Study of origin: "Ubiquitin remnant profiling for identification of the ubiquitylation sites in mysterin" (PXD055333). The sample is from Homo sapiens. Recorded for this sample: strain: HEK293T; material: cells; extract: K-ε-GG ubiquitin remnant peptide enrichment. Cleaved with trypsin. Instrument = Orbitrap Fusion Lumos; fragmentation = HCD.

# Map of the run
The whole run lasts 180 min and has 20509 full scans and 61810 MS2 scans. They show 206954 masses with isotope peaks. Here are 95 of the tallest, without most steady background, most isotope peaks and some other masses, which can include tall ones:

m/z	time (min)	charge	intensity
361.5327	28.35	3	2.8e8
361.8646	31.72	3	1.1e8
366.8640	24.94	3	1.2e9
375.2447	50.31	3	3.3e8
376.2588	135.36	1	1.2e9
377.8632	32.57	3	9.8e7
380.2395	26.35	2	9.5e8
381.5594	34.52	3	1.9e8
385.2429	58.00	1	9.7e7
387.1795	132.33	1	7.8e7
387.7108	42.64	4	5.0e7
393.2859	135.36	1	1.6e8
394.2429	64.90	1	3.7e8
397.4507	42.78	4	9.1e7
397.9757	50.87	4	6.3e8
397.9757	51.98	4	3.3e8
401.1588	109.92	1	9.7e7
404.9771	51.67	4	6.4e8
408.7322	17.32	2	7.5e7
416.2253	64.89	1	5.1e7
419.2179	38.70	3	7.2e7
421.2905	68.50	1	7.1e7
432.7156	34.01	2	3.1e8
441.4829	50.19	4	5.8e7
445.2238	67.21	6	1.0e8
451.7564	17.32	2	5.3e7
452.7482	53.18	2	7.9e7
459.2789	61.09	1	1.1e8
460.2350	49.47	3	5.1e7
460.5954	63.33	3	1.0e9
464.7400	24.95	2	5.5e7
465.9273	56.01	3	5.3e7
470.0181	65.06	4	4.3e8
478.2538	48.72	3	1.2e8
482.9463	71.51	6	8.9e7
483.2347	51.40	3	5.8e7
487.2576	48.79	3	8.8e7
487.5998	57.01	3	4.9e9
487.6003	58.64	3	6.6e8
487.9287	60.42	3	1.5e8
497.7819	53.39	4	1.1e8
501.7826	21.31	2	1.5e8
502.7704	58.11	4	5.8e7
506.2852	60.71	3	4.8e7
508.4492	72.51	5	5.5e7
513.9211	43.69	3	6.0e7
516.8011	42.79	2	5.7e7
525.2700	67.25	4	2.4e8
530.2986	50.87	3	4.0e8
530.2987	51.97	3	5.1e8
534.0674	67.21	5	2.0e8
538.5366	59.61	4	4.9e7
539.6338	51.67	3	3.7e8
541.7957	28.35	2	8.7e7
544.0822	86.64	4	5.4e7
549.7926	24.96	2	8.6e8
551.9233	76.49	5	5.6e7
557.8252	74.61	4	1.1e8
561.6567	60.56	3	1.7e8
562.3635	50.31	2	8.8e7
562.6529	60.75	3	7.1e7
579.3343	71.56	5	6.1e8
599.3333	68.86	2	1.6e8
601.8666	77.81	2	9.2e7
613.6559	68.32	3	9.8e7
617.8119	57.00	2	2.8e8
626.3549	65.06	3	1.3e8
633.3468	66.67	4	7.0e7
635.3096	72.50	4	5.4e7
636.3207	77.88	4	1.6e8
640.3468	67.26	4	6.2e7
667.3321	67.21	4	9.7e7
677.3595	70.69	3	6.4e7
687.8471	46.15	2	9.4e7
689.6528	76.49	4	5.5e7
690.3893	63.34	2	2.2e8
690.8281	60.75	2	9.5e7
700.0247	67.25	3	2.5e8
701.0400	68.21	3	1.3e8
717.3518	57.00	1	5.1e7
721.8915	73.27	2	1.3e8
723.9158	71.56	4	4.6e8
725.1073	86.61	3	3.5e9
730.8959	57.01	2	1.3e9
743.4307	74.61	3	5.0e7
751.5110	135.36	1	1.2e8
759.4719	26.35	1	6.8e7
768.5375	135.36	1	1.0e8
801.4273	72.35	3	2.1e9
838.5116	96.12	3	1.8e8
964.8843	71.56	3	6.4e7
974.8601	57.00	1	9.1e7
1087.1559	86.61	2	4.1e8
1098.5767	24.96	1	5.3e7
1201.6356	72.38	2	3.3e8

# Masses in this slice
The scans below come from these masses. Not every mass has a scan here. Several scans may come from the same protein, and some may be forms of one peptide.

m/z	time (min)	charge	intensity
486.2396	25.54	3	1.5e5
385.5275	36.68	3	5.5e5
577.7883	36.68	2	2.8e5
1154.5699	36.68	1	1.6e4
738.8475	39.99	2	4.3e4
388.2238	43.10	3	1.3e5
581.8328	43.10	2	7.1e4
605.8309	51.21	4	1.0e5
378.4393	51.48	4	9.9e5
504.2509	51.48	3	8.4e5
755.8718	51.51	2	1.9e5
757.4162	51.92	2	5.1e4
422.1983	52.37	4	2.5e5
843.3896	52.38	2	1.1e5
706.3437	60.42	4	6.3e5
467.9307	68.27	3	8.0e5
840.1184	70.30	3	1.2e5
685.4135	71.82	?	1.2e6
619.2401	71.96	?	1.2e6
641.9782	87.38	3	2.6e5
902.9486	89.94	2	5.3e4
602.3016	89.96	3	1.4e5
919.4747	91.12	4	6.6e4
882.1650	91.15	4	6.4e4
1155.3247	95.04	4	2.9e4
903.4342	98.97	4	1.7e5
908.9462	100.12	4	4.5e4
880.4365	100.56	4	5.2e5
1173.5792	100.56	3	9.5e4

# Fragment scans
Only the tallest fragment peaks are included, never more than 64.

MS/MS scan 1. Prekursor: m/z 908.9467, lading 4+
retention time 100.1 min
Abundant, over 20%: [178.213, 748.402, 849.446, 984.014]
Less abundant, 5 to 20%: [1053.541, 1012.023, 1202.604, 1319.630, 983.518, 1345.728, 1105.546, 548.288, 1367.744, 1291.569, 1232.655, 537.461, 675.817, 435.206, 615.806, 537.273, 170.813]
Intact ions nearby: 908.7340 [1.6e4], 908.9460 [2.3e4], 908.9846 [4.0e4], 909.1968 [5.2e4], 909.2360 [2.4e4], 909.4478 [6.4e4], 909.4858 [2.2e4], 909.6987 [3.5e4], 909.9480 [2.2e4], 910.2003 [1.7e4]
Assigned peaks:
y3: 435.206
y4: 548.288
y6: 748.402
y7: 849.446
y9: 1053.541
y23++: 1202.604
First choice: K[GG]LADQC[Carbamidomethyl]TGLQGFLVFHSFGGGTGSGFTSLLMER
Posterior probability: 0.60

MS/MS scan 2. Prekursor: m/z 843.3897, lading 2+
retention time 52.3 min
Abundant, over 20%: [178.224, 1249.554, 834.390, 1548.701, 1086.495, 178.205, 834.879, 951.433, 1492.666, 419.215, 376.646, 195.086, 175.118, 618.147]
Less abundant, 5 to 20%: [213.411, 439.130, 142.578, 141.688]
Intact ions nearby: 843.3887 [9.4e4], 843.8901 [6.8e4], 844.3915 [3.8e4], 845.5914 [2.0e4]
Assigned peaks:
y1: 175.118
b2: 195.086
b3-H2O: 419.215
p-H2O++: 834.390
p-NH3++: 834.879
y8: 1086.495
y9: 1249.554
y11: 1548.701
First choice: HGK[GG]YMAC[Carbamidomethyl]C[Carbamidomethyl]LLYR
Posterior probability: 0.90

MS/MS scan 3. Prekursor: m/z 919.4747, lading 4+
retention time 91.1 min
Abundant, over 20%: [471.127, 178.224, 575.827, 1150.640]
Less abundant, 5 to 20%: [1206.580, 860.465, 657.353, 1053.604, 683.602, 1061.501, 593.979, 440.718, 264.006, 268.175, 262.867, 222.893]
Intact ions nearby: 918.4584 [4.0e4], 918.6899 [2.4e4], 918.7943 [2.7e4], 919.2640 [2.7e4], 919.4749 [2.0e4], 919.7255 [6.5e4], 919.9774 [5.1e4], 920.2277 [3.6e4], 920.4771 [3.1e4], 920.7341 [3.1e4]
Assigned peaks:
y12++: 575.827
y7: 657.353
b7: 860.465
y11: 1053.604
y12: 1150.640
b9: 1206.580
First choice: RTIQFVDWC[Carbamidomethyl]PTGFK[GG]VGINYQPPTVVPGGDLAK
Posterior probability: 0.60

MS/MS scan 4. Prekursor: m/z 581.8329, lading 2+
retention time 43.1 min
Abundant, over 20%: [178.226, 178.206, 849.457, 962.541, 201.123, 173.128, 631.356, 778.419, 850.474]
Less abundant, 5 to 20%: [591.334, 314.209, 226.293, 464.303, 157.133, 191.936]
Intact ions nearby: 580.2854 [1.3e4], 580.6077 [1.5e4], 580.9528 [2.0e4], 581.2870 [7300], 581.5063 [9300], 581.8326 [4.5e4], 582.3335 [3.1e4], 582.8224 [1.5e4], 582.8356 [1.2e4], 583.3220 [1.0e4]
Assigned peaks:
a2: 173.128
b2: 201.123
b3: 314.209
y5: 631.356
y6: 778.419
y7: 849.457
y8: 962.541
First choice: TVIAFRAQEK
Posterior probability: 0.90

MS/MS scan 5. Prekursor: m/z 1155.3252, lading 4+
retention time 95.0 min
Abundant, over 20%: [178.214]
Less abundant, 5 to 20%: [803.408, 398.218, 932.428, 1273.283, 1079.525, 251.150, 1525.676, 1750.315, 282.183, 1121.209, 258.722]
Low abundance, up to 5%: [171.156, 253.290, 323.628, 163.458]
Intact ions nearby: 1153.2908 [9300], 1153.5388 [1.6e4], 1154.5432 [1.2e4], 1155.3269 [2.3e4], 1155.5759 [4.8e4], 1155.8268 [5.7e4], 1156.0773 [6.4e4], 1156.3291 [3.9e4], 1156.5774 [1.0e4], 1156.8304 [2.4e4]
Assigned peaks:
b2: 251.150
int PLA: 282.183
b3: 398.218
y7: 803.408
y9: 1079.525
y13: 1525.676
First choice: IHFPLATYAPVISAEK[GG]AYHEQLSVAEITNAC[Carbamidomethyl]FEPANQM[Oxidation]VK
Posterior probability: 0.60

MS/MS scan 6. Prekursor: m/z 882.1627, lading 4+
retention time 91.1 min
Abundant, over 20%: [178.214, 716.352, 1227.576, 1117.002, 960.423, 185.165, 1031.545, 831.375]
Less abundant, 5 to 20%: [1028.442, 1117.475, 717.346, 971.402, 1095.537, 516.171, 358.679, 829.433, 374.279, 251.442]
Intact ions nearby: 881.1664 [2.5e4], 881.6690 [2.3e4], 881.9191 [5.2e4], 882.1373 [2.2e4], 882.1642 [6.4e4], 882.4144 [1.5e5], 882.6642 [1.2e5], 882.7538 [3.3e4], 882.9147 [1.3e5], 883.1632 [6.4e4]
Assigned peaks:
a2: 185.165
y6++: 358.679
y6: 716.352
y7: 831.375
y8: 960.423
b10: 1031.545
y19++: 1117.002
y11: 1227.576
First choice: VLSDVDAFIAYVGTDQK[GG]SC[Carbamidomethyl]DPGLEDPC[Carbamidomethyl]GLNR
Posterior probability: 0.60

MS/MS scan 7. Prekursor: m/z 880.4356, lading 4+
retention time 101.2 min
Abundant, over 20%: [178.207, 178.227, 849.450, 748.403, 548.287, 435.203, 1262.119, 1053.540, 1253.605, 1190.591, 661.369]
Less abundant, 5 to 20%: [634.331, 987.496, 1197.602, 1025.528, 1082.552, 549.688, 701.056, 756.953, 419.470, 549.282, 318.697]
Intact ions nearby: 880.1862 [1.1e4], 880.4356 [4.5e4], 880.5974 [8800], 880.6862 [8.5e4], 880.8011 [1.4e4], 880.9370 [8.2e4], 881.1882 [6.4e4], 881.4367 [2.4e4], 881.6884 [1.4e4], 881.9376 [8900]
Assigned peaks:
y3: 435.203
y4: 548.287
b10-H2O++: 549.282
y5: 661.369
y6: 748.403
y7: 849.450
b9: 987.496
b18++: 1025.528
y9: 1053.540
y11: 1197.602
b25-NH3++: 1253.605
b25++: 1262.119
First choice: KLADQC[Carbamidomethyl]TGLQGFLVFHSFGGGTGSGFTSLLMER
Posterior probability: 0.90

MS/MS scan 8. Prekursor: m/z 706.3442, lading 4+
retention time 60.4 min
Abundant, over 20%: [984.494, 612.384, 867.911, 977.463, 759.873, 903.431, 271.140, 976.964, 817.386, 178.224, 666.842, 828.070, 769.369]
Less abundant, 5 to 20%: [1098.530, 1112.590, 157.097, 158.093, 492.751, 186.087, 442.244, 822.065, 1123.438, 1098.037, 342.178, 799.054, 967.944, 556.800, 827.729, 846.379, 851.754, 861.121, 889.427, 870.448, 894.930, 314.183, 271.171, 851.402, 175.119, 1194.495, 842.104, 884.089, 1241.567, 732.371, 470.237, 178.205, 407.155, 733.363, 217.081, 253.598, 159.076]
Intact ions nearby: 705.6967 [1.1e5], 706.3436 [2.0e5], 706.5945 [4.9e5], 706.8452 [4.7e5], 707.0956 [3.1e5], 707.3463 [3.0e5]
Assigned peaks:
b2: 157.097
y1-NH3: 158.093
int AS: 159.076
y1: 175.119
int NA: 186.087
int TD: 217.081
b3: 271.140
a4: 314.183
b4: 342.178
int GEGY: 407.155
int AQK[GG]: 442.244
y8++: 492.751
y9++: 556.800
y5: 612.384
y11++: 666.842
y13++: 759.873
y14++: 817.386
y21+++: 827.729
y21+++ iso1: 828.070
y15++: 867.911
b8: 870.448
y23+++: 889.427
y16++: 903.431
y17++: 976.964
y17++ iso1: 977.463
y8: 984.494
y18++: 1098.037
y18++ iso1: 1098.530
y9: 1112.590
First choice: GVNASAQK[GG]FATDGEGYKPC[Carbamidomethyl]DPQVIR
Posterior probability: 0.99

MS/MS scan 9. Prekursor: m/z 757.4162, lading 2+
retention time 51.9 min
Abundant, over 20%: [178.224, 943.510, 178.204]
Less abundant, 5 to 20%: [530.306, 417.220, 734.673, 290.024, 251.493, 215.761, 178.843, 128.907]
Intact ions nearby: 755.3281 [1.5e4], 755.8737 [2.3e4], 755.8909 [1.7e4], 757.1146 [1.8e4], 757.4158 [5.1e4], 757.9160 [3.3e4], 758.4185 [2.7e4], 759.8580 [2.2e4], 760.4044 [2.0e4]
Assigned peaks:
y3: 417.220
y4: 530.306
y7: 943.510
First choice: LSQK[GG]WQVINQR
Posterior probability: 0.90

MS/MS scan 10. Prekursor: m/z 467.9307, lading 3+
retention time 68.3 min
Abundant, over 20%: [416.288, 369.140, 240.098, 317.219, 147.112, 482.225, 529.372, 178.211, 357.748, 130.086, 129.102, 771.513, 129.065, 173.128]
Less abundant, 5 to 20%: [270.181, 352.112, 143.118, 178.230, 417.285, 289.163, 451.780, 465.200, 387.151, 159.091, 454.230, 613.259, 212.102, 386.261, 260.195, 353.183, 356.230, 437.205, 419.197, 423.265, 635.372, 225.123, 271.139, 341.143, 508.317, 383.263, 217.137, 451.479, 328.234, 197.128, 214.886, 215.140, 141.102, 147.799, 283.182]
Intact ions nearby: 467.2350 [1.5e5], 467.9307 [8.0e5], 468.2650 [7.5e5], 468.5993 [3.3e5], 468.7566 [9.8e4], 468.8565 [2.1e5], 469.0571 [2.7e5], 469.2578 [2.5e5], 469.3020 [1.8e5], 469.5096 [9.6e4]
Assigned peaks:
y1-H2O: 129.102
y1-NH3: 130.086
y1: 147.112
b2-H2O: 240.098
y2: 260.195
int IVG: 270.181
y3: 317.219
int K[GG]I-CO: 328.234
int K[GG]I: 356.230
b3-H2O: 369.140
int IVGI: 383.263
y6++: 386.261
b3: 387.151
y4: 416.288
b6++: 437.205
y7++: 451.780
b4-H2O: 482.225
y8++: 508.317
y5: 529.372
b5-H2O: 613.259
y6: 771.513
First choice: EQELMK[GG]IVGIK
Posterior probability: 0.99

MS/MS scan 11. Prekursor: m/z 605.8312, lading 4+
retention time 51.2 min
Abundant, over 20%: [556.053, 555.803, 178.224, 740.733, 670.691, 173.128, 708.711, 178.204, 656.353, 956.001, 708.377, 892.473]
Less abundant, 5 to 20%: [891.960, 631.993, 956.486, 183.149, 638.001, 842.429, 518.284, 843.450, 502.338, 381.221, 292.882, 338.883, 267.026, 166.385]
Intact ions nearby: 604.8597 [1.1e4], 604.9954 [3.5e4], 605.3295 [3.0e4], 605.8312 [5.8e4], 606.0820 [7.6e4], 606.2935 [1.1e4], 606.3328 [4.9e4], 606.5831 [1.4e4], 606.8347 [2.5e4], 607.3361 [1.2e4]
Assigned peaks:
a2: 173.128
y18++++: 555.803
y18++++ iso1: 556.053
y10++: 656.353
y16+++: 670.691
y17+++: 708.377
y17+++ iso1: 708.711
y18+++: 740.733
y13++: 842.429
y14++: 891.960
y15++: 956.001
First choice: SLPLVQVDEKGEK[GG]VRPNQNR
Posterior probability: 0.80
Also possible: SLPLVQVDEK[GG]GEKVRPNQNR (0.10)
The peaks do not settle the modification site.

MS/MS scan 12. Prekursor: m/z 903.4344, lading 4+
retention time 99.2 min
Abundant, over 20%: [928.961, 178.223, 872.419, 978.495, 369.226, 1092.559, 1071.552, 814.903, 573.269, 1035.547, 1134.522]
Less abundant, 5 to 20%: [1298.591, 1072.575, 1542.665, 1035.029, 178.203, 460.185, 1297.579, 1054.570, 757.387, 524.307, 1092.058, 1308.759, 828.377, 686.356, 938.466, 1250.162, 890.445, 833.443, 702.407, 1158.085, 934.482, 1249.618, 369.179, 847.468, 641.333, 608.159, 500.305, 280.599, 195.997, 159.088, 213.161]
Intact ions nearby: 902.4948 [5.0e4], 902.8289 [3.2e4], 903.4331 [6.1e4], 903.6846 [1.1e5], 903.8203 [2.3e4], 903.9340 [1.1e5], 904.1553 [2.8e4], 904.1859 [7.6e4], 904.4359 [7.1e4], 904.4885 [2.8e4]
Assigned peaks:
int LV: 213.161
b4: 460.185
b5: 573.269
b6: 686.356
y11++: 757.387
y12++: 814.903
y5: 847.468
y13++: 872.419
b8: 890.445
y14++: 928.961
y15++: 978.495
y16++: 1035.029
y17++: 1092.058
y17++ iso1: 1092.559
b10: 1134.522
b11: 1297.579
b11 iso1: 1298.591
b13: 1542.665
First choice: IEGC[Carbamidomethyl]IIGFDEYMNLVLDDAEEIHSK[GG]TK[GG]SR
Posterior probability: 0.75

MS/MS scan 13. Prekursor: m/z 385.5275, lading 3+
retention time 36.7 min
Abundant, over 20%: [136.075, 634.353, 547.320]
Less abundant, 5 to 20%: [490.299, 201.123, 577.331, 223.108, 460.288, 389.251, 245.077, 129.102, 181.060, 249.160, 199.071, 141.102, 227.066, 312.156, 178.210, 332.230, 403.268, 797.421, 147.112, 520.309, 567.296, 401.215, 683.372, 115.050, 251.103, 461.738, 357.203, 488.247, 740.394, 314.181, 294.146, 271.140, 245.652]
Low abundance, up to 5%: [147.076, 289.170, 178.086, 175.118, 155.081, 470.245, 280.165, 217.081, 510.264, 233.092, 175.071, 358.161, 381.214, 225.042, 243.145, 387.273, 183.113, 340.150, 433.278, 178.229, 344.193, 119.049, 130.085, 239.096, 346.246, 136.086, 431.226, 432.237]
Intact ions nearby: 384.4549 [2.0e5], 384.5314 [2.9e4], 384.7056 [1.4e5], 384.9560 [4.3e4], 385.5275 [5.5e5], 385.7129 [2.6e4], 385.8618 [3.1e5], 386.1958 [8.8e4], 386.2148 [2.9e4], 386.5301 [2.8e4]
Assigned peaks:
y1-H2O: 129.102
y1-NH3: 130.085
Y immonium: 136.075
int SS-CO: 147.076
y1: 147.112
int SS: 175.071
a2: 217.081
int YS-CO: 223.108
b2-H2O: 227.066
int YS-H2O: 233.092
b2: 245.077
int YS: 251.103
int AK[GG]: 314.181
b3-H2O: 340.150
b3: 358.161
y2: 389.251
int SAK[GG]: 401.215
y3: 460.288
int SSAK[GG]: 488.247
y4: 547.320
y5: 634.353
y6: 797.421
First choice: EDIYSSAK[GG]K
Posterior probability: 0.99

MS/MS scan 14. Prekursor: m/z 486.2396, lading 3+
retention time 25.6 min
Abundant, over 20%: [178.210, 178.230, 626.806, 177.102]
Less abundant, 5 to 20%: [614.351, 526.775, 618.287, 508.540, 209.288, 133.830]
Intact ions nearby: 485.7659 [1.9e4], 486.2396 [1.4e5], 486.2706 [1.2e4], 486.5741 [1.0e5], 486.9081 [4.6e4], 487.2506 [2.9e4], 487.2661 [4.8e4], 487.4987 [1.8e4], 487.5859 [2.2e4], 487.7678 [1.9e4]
Assigned peaks:
a2: 177.102
y8++: 526.775
y10-NH3++: 618.287
y10++: 626.806
First choice: GFAEHGK[GG]QQQGR
Posterior probability: 0.60

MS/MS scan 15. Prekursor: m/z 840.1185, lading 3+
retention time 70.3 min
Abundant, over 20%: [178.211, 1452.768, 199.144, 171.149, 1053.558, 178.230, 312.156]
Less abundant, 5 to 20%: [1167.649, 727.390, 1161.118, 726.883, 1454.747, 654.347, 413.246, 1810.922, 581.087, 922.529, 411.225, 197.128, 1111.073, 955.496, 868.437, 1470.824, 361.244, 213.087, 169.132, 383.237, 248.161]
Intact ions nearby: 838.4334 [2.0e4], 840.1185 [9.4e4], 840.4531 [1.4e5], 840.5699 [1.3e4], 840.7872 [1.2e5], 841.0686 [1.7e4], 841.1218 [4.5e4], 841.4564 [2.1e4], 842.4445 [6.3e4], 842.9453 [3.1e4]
Assigned peaks:
int PV-CO: 169.132
a2: 171.149
int PV: 197.128
b2: 199.144
int DP: 213.087
y2: 248.161
int VDP: 312.156
y3: 361.244
int VVDP: 411.225
int PVVTEQ: 654.347
y13++: 726.883
y13++ iso1: 727.390
y7: 922.529
b18++: 955.496
y19++: 1053.558
y20++: 1111.073
y13: 1452.768
y16: 1810.922
First choice: VVVDPVVTEQPSTSSAAK[GG]TFITK
Posterior probability: 0.90

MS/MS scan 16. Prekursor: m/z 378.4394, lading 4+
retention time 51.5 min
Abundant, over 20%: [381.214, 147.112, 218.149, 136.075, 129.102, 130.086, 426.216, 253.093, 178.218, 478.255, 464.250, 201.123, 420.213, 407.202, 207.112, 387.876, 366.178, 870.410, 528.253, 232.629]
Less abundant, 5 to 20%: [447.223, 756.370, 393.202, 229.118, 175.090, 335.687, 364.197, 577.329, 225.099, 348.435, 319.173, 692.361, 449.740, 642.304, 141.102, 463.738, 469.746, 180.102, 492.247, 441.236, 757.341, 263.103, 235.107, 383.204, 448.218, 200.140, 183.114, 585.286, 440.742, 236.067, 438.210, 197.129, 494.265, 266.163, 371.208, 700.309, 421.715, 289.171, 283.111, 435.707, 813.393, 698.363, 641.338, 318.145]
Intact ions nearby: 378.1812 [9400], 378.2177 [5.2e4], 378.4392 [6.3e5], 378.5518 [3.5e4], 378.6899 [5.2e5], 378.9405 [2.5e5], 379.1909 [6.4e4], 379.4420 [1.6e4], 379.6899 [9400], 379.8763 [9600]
Assigned peaks:
y1-H2O: 129.102
y1-NH3: 130.086
Y immonium: 136.075
y1: 147.112
y2-H2O: 200.140
a2: 201.123
y2: 218.149
b2: 229.118
b3: 366.178
y3: 381.214
b6++: 435.707
y4-CH4SO: 464.250
b7++: 492.247
y4: 528.253
y5: 641.338
int DHK[GG]F: 642.304
y6-CH4SO: 692.361
y6: 756.370
b6: 870.410
First choice: LDHK[GG]FDLM[Oxidation]YAK
Posterior probability: 0.99

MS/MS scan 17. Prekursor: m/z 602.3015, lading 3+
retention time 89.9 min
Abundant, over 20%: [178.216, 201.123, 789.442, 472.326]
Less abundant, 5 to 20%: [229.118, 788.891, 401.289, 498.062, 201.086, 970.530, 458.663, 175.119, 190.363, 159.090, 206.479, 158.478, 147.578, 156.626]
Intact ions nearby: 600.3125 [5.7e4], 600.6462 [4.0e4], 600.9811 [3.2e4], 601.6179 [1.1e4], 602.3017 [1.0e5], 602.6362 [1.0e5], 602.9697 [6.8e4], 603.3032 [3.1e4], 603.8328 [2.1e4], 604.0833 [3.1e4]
Assigned peaks:
W immonium: 159.090
y1: 175.119
int AE: 201.086
a2: 201.123
b2: 229.118
y3: 401.289
y4: 472.326
y12++: 788.891
y6: 789.442
First choice: DLAEESEK[GG]WMAIIR
Posterior probability: 0.90

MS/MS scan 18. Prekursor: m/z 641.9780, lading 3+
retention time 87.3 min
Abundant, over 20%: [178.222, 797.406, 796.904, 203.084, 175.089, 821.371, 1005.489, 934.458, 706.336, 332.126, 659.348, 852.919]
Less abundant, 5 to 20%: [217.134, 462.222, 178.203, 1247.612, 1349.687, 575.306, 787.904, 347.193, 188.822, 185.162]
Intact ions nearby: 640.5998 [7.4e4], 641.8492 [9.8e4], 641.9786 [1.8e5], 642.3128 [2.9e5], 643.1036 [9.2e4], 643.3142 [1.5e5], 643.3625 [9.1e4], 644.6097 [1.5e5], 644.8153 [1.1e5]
Assigned peaks:
a2: 175.089
b2: 203.084
b3: 332.126
y3: 347.193
y4: 462.222
y5: 575.306
int PFTK[GG]A: 659.348
y6: 706.336
y13-H2O++: 787.904
y13++: 796.904
y13++ iso1: 797.406
y7: 821.371
y14-NH3++: 852.919
y8: 934.458
y9: 1005.489
y10: 1247.612
First choice: MAEPFTK[GG]ALDMLDAEK
Posterior probability: 0.99

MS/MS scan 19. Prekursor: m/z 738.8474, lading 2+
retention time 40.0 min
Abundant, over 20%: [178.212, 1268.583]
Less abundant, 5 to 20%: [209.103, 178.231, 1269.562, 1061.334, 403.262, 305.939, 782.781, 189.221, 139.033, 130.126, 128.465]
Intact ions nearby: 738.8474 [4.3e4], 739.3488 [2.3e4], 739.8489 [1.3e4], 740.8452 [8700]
Assigned peaks:
b2: 209.103
y9: 1268.583
First choice: HAC[Carbamidomethyl]SSIIK[GG]MC[Carbamidomethyl]R
Posterior probability: 0.60

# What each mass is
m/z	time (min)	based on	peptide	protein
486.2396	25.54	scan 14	GFAEHGK[GG]QQQGR (uncertain)	KHNYN, if the peptide is right
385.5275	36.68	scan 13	EDIYSSAK[GG]K	HSD17B11
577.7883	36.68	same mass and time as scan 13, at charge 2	EDIYSSAK[GG]K	HSD17B11
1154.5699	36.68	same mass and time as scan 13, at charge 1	EDIYSSAK[GG]K	HSD17B11
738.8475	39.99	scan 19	HAC[Carbamidomethyl]SSIIK[GG]MC[Carbamidomethyl]R (uncertain)	XPO5, if the peptide is right
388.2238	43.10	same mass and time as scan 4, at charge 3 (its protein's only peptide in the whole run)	TVIAFRAQEK	ABCB5 (rests on one peptide)
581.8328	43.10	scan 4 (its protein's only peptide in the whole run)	TVIAFRAQEK	ABCB5 (rests on one peptide)
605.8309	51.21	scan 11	SLPLVQVDEKGEK[GG]VRPNQNR (site uncertain)	LARP4B
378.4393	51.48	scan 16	LDHK[GG]FDLM[Oxidation]YAK	TUBA1A (or a close relative)
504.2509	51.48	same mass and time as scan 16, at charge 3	LDHK[GG]FDLM[Oxidation]YAK	TUBA1A (or a close relative)
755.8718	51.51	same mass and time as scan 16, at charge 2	LDHK[GG]FDLM[Oxidation]YAK	TUBA1A (or a close relative)
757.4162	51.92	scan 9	LSQK[GG]WQVINQR	XPO5
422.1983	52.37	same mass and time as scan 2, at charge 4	HGK[GG]YMAC[Carbamidomethyl]C[Carbamidomethyl]LLYR	TUBA1A (or a close relative)
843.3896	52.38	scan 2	HGK[GG]YMAC[Carbamidomethyl]C[Carbamidomethyl]LLYR	TUBA1A (or a close relative)
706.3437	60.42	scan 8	GVNASAQK[GG]FATDGEGYKPC[Carbamidomethyl]DPQVIR	SPTBN1
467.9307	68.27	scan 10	EQELMK[GG]IVGIK	PHIP
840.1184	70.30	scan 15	VVVDPVVTEQPSTSSAAK[GG]TFITK	PHIP
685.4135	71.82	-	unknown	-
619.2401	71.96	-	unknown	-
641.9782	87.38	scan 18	MAEPFTK[GG]ALDMLDAEK	XPO5
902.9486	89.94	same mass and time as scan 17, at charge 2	DLAEESEK[GG]WMAIIR	KHNYN
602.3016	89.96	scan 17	DLAEESEK[GG]WMAIIR	KHNYN
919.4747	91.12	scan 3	RTIQFVDWC[Carbamidomethyl]PTGFK[GG]VGINYQPPTVVPGGDLAK (uncertain)	TUBA1A (or a close relative), if the peptide is right
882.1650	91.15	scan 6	VLSDVDAFIAYVGTDQK[GG]SC[Carbamidomethyl]DPGLEDPC[Carbamidomethyl]GLNR (uncertain)	XPO5, if the peptide is right
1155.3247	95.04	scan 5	IHFPLATYAPVISAEK[GG]AYHEQLSVAEITNAC[Carbamidomethyl]FEPANQM[Oxidation]VK (uncertain)	TUBA1A (or a close relative), if the peptide is right
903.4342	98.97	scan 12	IEGC[Carbamidomethyl]IIGFDEYMNLVLDDAEEIHSK[GG]TK[GG]SR (uncertain)	SNRPE, if the peptide is right
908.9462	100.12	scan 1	K[GG]LADQC[Carbamidomethyl]TGLQGFLVFHSFGGGTGSGFTSLLMER (uncertain)	TUBA1A (or a close relative), if the peptide is right
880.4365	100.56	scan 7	KLADQC[Carbamidomethyl]TGLQGFLVFHSFGGGTGSGFTSLLMER	TUBA1A (or a close relative)
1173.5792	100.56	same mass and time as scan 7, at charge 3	KLADQC[Carbamidomethyl]TGLQGFLVFHSFGGGTGSGFTSLLMER	TUBA1A (or a close relative)

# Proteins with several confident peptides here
- Scans 2, 7 and 16: 3 peptides of Tubulin alpha-1A chain (TUBA1A, Q71U36). These scans cover residues 124-156, 309-320 and 391-401 of its 451 residues. Each could also come from a close relative. Scans 1, 3 and 5 may belong here too.
- Scans 9 and 18: 2 peptides of Exportin-5 (XPO5, Q9HAV4). These scans cover residues 795-810 and 927-937 of its 1204 residues. Scans 6 and 19 may belong here too.
- Scans 10 and 15: 2 peptides of PH-interacting protein (PHIP, Q8WWQ0). These scans cover residues 1000-1010 and 1511-1533 of its 1821 residues.